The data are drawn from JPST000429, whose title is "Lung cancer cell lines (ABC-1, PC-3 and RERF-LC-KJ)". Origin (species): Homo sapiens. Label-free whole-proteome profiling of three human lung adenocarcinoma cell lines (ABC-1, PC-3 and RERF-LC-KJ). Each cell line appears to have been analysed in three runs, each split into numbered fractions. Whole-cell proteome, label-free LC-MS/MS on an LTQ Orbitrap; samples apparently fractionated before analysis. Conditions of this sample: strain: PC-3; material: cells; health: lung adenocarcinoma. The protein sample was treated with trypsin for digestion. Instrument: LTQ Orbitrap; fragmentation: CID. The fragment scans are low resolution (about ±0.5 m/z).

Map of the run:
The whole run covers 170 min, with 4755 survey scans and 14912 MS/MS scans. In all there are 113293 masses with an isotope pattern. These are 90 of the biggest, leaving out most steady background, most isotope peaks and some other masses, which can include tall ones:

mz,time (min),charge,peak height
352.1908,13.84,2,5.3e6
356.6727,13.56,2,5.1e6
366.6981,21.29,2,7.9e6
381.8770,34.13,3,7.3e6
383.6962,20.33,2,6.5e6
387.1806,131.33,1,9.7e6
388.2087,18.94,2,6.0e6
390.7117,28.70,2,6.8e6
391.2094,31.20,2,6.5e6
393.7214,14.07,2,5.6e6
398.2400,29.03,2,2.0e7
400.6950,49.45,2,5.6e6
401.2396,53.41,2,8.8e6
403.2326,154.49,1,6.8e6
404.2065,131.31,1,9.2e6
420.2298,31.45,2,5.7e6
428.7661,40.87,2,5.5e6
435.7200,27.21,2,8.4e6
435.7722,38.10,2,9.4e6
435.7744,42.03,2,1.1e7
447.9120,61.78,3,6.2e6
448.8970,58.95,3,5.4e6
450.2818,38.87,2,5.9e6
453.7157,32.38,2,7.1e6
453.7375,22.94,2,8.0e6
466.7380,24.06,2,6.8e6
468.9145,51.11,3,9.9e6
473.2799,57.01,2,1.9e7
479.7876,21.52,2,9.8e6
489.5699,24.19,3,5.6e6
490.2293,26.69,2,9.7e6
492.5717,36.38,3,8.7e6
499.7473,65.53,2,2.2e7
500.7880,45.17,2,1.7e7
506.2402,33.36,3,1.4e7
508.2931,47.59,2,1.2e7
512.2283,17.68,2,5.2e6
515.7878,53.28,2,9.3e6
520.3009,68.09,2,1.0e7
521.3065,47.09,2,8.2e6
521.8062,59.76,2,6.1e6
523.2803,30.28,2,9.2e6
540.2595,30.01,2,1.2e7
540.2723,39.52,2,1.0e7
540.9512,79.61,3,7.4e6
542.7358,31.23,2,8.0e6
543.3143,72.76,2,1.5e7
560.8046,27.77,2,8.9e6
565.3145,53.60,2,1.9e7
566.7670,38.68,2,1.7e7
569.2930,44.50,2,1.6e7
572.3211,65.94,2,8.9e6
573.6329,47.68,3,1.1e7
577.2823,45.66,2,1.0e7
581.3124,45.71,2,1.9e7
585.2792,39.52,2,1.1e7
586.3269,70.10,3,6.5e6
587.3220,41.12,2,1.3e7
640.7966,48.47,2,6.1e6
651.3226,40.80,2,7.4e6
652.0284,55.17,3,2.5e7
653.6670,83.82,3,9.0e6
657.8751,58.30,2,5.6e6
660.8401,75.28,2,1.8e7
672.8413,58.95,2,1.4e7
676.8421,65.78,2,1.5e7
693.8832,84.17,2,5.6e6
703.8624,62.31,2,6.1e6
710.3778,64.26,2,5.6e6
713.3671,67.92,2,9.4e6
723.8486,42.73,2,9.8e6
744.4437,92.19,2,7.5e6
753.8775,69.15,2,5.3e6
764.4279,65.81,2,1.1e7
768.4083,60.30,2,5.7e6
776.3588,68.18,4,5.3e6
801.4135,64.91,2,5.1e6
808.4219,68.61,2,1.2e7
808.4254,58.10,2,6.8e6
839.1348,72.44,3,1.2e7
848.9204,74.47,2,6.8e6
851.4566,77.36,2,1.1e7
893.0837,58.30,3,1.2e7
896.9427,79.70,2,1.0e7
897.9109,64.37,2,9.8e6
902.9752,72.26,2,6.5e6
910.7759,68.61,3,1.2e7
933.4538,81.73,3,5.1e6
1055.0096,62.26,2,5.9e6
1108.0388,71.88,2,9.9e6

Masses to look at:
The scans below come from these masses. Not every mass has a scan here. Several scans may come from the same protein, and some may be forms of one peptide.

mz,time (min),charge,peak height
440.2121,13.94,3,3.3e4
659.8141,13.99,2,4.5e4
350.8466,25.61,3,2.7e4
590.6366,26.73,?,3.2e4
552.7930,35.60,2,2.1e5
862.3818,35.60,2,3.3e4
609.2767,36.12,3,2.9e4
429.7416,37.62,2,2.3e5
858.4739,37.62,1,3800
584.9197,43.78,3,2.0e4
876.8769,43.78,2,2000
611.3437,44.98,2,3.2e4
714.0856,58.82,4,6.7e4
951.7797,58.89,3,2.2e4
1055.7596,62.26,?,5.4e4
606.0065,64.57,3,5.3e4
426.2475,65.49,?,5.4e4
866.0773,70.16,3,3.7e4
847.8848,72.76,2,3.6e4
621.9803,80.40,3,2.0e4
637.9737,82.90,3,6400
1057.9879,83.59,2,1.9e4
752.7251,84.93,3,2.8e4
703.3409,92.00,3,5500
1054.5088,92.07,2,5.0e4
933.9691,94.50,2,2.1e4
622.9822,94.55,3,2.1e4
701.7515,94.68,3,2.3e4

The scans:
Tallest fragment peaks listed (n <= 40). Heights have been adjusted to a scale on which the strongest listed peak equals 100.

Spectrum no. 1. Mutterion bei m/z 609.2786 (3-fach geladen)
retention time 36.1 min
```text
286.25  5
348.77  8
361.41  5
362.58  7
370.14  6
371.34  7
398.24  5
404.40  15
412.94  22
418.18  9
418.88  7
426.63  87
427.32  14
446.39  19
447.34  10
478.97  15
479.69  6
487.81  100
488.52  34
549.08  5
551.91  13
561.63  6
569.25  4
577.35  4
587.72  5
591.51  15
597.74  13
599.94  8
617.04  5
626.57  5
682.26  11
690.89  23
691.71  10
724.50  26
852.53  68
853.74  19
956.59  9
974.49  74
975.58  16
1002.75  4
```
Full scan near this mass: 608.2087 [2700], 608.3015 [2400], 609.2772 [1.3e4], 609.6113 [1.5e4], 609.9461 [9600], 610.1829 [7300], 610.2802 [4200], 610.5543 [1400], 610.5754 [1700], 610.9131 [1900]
Ranking:
* GSGGGGGGGGQGSTNYGKSQR	0.60
* anything else	0.40
Peak assignments: 286.25 -> y2-NH3+; 426.63 -> y7++; 478.97 -> b14-H2O++; 487.81 -> b14++; 626.57 -> b16++; 852.53 -> y7+; 974.49 -> b14+; 975.58 -> b14+ 13C

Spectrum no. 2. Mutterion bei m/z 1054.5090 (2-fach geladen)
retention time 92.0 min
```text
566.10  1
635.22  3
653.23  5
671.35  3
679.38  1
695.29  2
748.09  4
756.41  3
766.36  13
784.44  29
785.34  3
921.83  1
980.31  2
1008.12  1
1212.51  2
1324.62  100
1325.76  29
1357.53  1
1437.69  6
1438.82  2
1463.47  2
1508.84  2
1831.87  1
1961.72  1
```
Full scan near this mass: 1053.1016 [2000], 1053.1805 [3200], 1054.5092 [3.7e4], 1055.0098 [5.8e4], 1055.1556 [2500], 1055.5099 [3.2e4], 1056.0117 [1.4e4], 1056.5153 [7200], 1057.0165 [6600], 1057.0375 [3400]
Ranking:
* SSYFDAIPVTMTMSSIVMK	0.90
Peak assignments: 653.23 -> b6-H2O+; 671.35 -> b6+; 756.41 -> a7+; 766.36 -> b7-H2O+; 784.44 -> b7+; 785.34 -> b7+ 13C; 980.31 -> b9+; 1212.51 -> b11+; 1324.62 -> y12+; 1325.76 -> y12+ 13C; 1437.69 -> y13+; 1438.82 -> y13+ 13C; 1961.72 -> b18+

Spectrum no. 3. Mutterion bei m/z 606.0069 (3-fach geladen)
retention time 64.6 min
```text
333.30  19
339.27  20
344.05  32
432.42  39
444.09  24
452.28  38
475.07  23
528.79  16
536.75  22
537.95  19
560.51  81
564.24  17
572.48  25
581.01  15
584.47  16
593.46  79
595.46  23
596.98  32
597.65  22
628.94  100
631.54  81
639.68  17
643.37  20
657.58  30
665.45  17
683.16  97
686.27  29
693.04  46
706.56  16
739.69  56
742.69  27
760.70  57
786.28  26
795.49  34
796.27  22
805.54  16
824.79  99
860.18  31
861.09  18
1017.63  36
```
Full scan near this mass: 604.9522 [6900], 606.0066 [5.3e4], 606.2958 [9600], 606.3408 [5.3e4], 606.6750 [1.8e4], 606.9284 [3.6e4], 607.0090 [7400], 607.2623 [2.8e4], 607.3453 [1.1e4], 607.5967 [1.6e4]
Ranking:
* PAGLLPHLSGLEAGAVSAR	0.99
Peak assignments: 333.30 -> y3+; 339.27 -> b4+; 344.05 -> b7++; 432.42 -> y4+; 444.09 -> b9++; 452.28 -> b5+; 528.79 -> b11++; 560.51 -> y6+; 584.47 -> b12-H2O++; 593.46 -> b12++; 628.94 -> b13++; 631.54 -> y7+; 657.58 -> b14++; 683.16 -> y14++; 693.04 -> b15++; 739.69 -> y15++; 742.69 -> b16++; 760.70 -> y8+; 786.28 -> b17++; 824.79 -> y17++; 860.18 -> y18++; 1017.63 -> y11+

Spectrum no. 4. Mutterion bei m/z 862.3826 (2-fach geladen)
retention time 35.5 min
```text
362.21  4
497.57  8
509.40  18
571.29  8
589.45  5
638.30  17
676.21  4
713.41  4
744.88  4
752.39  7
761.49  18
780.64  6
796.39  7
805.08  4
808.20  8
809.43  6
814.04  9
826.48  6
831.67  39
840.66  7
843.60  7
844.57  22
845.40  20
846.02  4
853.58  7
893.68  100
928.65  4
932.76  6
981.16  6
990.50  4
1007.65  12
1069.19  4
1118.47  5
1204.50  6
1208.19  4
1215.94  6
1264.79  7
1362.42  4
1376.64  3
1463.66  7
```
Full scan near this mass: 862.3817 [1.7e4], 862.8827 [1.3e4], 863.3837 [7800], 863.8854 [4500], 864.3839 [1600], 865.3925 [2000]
Ranking:
* MAQEEQNPGTEFTNK	0.99
Peak assignments: 362.21 -> y3+; 509.40 -> y4+; 571.29 -> b5-H2O+; 589.45 -> b5+; 638.30 -> y5+; 761.49 -> y13++; 796.39 -> y7+; 831.67 -> b7+; 853.58 -> precursor-H2O++; 893.68 -> y8+; 928.65 -> b8+; 990.50 -> y9-NH3+; 1007.65 -> y9+; 1264.79 -> y11+; 1376.64 -> y12-NH3+; 1463.66 -> b13+

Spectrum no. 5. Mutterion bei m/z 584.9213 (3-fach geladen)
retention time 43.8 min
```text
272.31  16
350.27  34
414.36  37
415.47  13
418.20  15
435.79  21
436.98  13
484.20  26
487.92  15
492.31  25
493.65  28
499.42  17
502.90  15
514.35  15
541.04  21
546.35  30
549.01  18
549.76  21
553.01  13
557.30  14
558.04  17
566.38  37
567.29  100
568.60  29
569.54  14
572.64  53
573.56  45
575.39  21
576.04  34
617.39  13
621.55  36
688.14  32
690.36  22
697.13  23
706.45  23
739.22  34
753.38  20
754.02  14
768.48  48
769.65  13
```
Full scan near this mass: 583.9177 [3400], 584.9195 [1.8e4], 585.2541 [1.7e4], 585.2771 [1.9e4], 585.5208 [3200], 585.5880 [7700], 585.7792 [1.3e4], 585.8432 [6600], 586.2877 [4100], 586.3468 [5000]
Ranking:
* SQHSSGN[+0.9840]GNDFEMITK	0.90
* SQHSSGNGN[+0.9840]DFEMITK	0.05
Same sequence; the site is what is uncertain.
Peak assignments, assuming the first: 350.27 -> b7++; 435.79 -> b9++; 492.31 -> y4+; 499.42 -> y8++; 621.55 -> y5+; 697.13 -> b13++; 753.38 -> b14++; 768.48 -> y6+

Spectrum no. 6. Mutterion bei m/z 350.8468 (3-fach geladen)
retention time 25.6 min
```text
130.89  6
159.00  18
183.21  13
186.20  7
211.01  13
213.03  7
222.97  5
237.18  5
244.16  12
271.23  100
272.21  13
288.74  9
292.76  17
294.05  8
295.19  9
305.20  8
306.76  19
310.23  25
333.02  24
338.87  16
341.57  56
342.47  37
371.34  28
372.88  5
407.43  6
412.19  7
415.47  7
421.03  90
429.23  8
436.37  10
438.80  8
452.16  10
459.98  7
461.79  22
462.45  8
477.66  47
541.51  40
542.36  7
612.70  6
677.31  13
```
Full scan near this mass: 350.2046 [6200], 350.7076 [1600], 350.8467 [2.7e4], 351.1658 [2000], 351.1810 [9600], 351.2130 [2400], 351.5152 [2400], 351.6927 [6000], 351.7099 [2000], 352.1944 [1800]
Ranking:
* PLYTHEYK	0.99
Peak assignments: 183.21 -> a2+; 211.01 -> b2+; 288.74 -> y4++; 306.76 -> b5++; 310.23 -> y2+; 371.34 -> b6++; 421.03 -> y6++; 477.66 -> y7++; 677.31 -> y5+

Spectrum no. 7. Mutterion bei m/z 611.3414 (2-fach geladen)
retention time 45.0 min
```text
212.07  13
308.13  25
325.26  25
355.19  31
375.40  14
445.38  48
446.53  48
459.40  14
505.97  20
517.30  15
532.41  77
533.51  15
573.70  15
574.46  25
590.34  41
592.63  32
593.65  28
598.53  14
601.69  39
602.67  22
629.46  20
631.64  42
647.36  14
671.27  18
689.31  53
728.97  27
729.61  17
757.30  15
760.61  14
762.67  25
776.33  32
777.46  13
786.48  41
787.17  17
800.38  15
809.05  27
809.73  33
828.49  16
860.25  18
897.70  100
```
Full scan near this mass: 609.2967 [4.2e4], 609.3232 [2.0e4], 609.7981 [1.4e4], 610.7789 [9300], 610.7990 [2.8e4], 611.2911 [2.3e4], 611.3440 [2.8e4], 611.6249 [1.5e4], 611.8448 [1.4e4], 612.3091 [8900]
Ranking:
* GFSLGARSASLR	0.20
* NPLPPSVGVVDK	0.10
* anything else	0.70
The evidence is split between these peptides.
Peak assignments, assuming the first: 375.40 -> y3+; 671.27 -> b7-H2O+ or y6-H2O+; 689.31 -> y6+; 760.61 -> y7+; 776.33 -> b8+; 777.46 -> b8+ 13C; 800.38 -> y8-NH3+

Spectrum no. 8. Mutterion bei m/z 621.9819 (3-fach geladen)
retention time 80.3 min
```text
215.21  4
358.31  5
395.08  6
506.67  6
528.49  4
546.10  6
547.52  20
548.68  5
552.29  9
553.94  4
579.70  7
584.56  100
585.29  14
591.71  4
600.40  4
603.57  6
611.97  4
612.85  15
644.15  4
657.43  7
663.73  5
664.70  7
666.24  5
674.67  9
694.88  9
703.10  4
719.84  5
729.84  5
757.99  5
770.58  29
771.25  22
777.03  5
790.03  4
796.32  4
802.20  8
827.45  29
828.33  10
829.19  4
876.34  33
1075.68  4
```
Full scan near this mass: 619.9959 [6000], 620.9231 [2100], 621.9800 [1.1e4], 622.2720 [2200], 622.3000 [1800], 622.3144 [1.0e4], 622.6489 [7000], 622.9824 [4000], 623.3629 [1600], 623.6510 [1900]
Ranking:
* LSDSQKMPTSWLAASNK	0.70
* anything else	0.30
Peak assignments: 584.56 -> y16+++; 585.29 -> y6-H2O+; 771.25 -> y7-H2O+; 876.34 -> y8+ or y16++; 1075.68 -> b10+

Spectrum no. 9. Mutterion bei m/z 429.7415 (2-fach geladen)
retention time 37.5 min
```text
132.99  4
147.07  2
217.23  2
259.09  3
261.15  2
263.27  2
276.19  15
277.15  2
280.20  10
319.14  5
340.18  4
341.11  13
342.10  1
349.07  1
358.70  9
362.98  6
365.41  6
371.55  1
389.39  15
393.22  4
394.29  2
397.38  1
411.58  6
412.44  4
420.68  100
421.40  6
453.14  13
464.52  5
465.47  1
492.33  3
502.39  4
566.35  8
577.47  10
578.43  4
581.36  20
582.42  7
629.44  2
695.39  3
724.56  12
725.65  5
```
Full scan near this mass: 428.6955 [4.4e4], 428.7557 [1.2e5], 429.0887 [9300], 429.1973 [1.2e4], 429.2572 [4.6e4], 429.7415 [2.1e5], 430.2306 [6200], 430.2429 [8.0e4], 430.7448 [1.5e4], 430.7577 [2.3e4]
Ranking:
* QPMILEK	0.90
Peak assignments: 259.09 -> y2-NH3+; 276.19 -> y2+; 340.18 -> b3-NH3+; 389.39 -> y3+; 420.68 -> precursor-H2O++; 453.14 -> b4-NH3+; 502.39 -> y4+; 566.35 -> b5-NH3+; 695.39 -> b6-NH3+

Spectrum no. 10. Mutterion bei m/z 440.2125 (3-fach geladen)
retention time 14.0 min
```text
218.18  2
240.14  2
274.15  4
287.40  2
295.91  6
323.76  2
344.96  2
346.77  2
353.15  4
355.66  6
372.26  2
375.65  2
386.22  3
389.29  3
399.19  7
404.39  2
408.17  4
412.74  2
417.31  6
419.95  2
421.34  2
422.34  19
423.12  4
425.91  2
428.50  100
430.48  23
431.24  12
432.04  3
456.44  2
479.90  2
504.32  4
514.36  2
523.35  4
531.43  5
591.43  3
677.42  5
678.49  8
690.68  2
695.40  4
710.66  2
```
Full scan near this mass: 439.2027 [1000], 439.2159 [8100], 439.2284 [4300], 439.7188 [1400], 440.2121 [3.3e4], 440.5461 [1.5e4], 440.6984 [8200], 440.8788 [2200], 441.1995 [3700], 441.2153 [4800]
Ranking:
* EKPASTNSDDVR	0.99
Peak assignments: 274.15 -> y2+; 389.29 -> y3+; 504.32 -> y4+; 531.43 -> y10++; 591.43 -> y5+

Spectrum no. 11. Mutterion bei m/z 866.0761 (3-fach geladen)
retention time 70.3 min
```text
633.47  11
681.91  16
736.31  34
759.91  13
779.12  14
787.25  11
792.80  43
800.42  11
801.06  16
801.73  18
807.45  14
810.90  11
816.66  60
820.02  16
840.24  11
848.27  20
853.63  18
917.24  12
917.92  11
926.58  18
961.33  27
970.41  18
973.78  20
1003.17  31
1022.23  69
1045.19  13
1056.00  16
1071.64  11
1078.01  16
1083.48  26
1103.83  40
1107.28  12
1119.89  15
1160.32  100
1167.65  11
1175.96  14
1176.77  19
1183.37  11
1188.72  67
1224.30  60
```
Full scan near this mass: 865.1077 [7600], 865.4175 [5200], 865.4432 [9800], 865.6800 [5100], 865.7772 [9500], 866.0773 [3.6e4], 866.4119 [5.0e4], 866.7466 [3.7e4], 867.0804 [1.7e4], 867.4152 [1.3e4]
Ranking: unassigned

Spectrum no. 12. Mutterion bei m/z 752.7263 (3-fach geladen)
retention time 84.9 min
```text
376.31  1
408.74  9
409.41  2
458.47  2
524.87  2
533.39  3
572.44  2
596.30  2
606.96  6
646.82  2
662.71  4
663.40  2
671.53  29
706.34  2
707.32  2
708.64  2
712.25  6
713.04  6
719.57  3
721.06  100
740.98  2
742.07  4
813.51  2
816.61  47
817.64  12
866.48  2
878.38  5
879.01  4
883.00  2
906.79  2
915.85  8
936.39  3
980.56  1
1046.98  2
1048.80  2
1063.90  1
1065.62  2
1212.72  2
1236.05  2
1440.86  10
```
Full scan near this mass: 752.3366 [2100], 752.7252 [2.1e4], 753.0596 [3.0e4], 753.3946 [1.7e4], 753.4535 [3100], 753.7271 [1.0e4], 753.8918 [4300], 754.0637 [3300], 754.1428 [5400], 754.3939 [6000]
Ranking:
* YHIQGIEGQSVEVSNIVDIR	0.90
Peak assignments: 408.74 -> y7++; 458.47 -> y8++; 572.44 -> y10++; 671.53 -> b12++; 721.06 -> b13++; 816.61 -> y7+; 817.64 -> y7+ 13C; 878.38 -> b16++; 915.85 -> y8+; 1212.72 -> b11+; 1440.86 -> b13+

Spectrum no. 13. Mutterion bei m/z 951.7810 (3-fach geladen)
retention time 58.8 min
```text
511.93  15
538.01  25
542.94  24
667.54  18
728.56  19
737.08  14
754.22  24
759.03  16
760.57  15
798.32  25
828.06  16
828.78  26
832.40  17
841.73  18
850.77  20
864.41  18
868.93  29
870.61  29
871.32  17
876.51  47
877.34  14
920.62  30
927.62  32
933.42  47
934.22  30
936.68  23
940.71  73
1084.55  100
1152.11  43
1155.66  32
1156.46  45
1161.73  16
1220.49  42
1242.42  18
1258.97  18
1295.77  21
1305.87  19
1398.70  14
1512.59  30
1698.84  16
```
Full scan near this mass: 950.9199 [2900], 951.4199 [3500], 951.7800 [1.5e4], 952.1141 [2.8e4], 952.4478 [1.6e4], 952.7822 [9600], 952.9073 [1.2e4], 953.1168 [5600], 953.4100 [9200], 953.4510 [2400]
Ranking:
* LLSTHSDEVTDSINWASGEDDHVVAR	0.90
Peak assignments: 728.56 -> y13++; 754.22 -> b7+; 828.78 -> y15++; 876.51 -> y24+++ or b16-H2O++; 927.62 -> y17-H2O++; 936.68 -> y17++; 940.71 -> y8+; 1084.55 -> y10+; 1155.66 -> y11+; 1220.49 -> y22++; 1295.77 -> b24-H2O++; 1398.70 -> b13+; 1512.59 -> b14+; 1698.84 -> b15+

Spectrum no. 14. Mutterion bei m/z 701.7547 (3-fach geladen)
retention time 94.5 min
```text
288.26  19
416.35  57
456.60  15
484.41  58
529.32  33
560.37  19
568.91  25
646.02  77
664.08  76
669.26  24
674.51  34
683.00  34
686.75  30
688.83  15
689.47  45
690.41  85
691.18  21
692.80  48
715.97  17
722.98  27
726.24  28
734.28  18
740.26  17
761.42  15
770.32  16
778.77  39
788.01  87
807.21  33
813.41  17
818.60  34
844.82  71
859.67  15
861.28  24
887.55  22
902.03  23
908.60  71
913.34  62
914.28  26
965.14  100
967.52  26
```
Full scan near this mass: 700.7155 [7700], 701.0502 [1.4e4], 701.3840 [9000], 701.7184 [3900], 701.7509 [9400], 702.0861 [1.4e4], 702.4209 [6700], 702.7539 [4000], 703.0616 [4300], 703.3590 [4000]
Ranking:
* GHLPPGPTPLPLLGNLLQLR	0.90
Peak assignments: 288.26 -> y2+; 416.35 -> y3+; 484.41 -> b10++; 529.32 -> y4+; 568.91 -> y10++; 646.02 -> b13++; 683.00 -> y19+++; 788.01 -> b16++; 813.41 -> y7+; 844.82 -> b17++; 908.60 -> b18++ or y8-H2O+; 965.14 -> b19++; 967.52 -> b10+

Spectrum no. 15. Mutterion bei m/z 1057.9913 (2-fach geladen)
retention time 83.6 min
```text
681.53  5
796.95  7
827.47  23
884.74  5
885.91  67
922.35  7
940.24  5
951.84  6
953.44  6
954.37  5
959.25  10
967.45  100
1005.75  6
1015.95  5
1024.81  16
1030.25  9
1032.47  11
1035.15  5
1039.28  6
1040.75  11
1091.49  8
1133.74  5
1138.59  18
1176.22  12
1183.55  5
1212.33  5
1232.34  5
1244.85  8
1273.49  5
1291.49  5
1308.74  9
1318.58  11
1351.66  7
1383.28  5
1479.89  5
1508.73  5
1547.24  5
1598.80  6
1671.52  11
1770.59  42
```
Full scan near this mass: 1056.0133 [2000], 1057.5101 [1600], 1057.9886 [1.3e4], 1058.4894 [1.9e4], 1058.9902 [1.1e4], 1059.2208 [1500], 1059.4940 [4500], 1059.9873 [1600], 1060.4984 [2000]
Ranking:
* IPDPSTWNLNPDASYVYY	0.90
Peak assignments: 959.25 -> y8-H2O+; 1091.49 -> y9+; 1138.59 -> b10+; 1318.58 -> y11+; 1508.73 -> b14+; 1671.52 -> b15+; 1770.59 -> b16+

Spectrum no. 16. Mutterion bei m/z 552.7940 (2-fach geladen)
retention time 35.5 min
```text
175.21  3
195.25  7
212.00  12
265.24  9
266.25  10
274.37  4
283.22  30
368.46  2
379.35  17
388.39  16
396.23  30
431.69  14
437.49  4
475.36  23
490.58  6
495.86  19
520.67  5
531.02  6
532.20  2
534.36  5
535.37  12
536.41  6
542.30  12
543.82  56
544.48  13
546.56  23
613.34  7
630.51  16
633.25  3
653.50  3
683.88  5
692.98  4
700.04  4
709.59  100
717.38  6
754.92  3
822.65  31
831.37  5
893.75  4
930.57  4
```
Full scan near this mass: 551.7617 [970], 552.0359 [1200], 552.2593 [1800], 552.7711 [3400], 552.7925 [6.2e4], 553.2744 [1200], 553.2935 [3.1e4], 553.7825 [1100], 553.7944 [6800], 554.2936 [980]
Ranking:
* NPALYASNVR	0.99
Peak assignments: 175.21 -> y1+; 195.25 -> b2-NH3+; 212.00 -> b2+; 265.24 -> b3-H2O+; 266.25 -> b3-NH3+; 274.37 -> y2+; 283.22 -> b3+; 368.46 -> a4+; 379.35 -> b4-NH3+; 388.39 -> y3+; 396.23 -> b4+; 475.36 -> y4+; 495.86 -> y9++; 542.30 -> b5-NH3+; 543.82 -> precursor-H2O++; 546.56 -> y5+; 613.34 -> b6-NH3+; 630.51 -> b6+; 709.59 -> y6+; 717.38 -> b7+; 822.65 -> y7+; 831.37 -> b8+; 893.75 -> y8+; 930.57 -> b9+

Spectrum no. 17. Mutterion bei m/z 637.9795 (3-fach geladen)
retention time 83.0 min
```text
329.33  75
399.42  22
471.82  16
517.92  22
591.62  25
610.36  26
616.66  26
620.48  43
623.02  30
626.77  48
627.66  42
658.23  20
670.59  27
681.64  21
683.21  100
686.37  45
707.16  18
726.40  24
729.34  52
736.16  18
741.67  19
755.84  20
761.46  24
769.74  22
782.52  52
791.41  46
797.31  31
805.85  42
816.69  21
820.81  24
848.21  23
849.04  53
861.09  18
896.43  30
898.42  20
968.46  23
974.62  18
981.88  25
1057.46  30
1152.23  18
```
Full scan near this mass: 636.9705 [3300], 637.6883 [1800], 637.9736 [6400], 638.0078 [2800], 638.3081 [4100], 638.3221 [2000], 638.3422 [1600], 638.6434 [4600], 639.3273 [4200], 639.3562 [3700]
Ranking: unassigned

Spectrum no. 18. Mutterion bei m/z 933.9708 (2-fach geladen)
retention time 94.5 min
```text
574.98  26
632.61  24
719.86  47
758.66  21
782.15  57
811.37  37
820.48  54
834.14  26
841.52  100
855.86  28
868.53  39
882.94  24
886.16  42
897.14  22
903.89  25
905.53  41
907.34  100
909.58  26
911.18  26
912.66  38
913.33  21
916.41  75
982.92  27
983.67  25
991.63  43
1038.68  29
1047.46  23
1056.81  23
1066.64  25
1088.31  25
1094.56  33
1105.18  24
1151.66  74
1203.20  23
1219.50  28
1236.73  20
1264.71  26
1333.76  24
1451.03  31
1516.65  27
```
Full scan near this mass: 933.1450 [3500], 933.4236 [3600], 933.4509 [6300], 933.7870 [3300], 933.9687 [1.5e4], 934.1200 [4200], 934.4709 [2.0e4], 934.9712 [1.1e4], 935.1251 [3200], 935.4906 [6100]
Ranking:
* MPTSWLAEMTSSVISVK	0.99
Peak assignments: 632.61 -> y6+ or y12++; 820.48 -> y8+; 868.53 -> y16++; 916.41 -> b8+; 1047.46 -> b9+; 1151.66 -> y11+; 1264.71 -> y12+

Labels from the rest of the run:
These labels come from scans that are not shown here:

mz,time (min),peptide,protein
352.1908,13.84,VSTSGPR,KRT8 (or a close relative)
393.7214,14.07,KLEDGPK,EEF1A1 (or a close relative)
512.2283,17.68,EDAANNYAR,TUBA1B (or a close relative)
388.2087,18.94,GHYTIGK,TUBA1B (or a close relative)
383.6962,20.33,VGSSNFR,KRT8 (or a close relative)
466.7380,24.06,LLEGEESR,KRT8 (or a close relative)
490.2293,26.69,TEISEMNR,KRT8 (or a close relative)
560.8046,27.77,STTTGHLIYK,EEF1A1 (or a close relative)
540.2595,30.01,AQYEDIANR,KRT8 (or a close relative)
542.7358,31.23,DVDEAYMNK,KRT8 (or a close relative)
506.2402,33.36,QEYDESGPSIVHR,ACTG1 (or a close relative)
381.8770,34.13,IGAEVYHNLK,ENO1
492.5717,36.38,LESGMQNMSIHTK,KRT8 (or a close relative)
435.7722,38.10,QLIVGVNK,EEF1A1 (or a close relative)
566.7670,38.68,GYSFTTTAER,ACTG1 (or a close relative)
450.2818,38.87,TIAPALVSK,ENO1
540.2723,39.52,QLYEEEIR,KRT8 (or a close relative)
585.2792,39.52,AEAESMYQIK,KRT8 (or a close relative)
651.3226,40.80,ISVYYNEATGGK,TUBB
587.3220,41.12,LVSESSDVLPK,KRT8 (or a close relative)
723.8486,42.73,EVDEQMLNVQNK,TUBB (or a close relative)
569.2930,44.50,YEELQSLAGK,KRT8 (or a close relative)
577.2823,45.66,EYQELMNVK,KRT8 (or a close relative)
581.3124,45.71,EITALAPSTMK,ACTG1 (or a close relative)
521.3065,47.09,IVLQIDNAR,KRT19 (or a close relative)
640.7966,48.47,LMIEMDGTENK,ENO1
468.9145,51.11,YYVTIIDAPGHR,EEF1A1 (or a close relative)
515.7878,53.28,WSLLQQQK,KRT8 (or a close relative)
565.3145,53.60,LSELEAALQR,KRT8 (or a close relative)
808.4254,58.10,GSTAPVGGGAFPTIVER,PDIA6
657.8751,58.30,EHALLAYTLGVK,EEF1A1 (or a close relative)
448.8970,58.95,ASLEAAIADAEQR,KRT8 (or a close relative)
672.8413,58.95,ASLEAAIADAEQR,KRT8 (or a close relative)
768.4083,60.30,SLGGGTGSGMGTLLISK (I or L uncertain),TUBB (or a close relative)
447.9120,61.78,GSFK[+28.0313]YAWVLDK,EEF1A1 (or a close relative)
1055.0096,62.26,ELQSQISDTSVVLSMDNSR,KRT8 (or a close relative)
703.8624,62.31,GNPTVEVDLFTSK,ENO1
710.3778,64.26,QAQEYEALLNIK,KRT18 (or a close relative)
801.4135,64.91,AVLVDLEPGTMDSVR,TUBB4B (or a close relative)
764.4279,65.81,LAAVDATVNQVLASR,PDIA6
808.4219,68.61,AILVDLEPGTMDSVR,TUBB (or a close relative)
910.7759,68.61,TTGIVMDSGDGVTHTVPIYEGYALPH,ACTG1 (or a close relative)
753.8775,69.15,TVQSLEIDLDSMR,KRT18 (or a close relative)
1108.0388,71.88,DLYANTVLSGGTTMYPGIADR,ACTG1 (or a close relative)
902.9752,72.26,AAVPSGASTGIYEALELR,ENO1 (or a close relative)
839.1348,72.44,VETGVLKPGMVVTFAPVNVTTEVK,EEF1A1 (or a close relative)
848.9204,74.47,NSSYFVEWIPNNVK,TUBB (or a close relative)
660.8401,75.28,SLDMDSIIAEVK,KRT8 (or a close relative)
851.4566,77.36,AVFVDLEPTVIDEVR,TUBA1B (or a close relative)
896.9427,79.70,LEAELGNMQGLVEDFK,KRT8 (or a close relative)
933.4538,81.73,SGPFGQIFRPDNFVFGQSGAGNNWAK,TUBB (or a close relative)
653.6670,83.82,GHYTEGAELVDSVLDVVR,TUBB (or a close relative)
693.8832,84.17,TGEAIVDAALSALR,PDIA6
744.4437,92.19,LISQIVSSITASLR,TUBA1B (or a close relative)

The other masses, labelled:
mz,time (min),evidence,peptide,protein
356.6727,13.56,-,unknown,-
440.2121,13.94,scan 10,EKPASTNSDDVR,G6PD
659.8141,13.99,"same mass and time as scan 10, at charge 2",EKPASTNSDDVR,G6PD
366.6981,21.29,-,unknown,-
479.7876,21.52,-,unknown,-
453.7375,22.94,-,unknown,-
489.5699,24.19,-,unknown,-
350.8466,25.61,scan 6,PLYTHEYK,SEC62
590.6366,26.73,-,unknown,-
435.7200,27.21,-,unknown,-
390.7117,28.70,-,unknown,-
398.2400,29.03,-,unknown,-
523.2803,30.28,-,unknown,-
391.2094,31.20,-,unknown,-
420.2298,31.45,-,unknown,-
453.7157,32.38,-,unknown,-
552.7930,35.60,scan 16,NPALYASNVR,LPCAT1
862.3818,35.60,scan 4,MAQEEQNPGTEFTNK,CYP2S1
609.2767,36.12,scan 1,GSGGGGGGGGQGSTNYGKSQR (uncertain),"a variant or close relative of HNRNPAB, if the peptide is right"
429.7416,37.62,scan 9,QPMILEK,-
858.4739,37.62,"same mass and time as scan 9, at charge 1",QPMILEK,-
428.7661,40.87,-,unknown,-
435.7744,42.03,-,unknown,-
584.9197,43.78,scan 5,SQHSSGN[+0.9840]GNDFEMITK (site uncertain),SEC62
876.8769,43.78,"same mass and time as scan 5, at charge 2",SQHSSGN[+0.9840]GNDFEMITK (site uncertain),SEC62
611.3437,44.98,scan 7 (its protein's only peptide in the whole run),GFSLGARSASLR (only a guess),"ANK3, if the peptide is right (rests on one peptide)"
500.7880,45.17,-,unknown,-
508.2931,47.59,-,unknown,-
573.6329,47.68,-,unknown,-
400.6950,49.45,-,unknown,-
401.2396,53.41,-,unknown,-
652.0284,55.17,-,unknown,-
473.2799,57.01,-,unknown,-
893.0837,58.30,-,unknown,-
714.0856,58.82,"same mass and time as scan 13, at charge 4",LLSTHSDEVTDSINWASGEDDHVVAR,PEX13
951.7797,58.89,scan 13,LLSTHSDEVTDSINWASGEDDHVVAR,PEX13
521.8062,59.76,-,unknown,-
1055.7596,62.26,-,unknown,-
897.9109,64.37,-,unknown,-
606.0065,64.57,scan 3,PAGLLPHLSGLEAGAVSAR,TFAP2C
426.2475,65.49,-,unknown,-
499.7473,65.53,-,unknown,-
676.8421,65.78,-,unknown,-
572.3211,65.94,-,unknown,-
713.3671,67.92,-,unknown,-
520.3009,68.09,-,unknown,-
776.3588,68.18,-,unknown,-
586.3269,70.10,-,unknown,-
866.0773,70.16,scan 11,unknown,-
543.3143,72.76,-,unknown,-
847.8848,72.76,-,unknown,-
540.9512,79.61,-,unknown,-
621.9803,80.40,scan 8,LSDSQKMPTSWLAASNK (uncertain),"a variant or close relative of CXADR, if the peptide is right"
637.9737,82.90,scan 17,unknown,-
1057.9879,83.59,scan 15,IPDPSTWNLNPDASYVYY,PSAT1
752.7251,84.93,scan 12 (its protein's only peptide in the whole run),YHIQGIEGQSVEVSNIVDIR,MAN2A1 (rests on one peptide)
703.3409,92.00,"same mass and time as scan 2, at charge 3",SSYFDAIPVTMTMSSIVMK,LPCAT1
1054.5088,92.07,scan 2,SSYFDAIPVTMTMSSIVMK,LPCAT1
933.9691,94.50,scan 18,MPTSWLAEMTSSVISVK,CXADR
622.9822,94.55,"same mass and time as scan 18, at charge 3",MPTSWLAEMTSSVISVK,CXADR
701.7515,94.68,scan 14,GHLPPGPTPLPLLGNLLQLR,CYP2S1
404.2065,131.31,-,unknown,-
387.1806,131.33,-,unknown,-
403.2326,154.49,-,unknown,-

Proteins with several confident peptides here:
- Scans 2 and 16: 2 peptides of Lysophosphatidylcholine acyltransferase 1 (LPCAT1, Q8NF37). These scans cover residues 136-154 and 286-295 of its 534 residues.
- Scans 4 and 14: 2 peptides of Cytochrome P450 2S1 (CYP2S1, Q96SQ9). These scans cover residues 30-49 and 276-290 of its 504 residues.
- Scans 5 and 6: 2 peptides of Translocation protein SEC62 (SEC62, Q99442). These scans cover residues 280-287 and 353-368 of its 399 residues.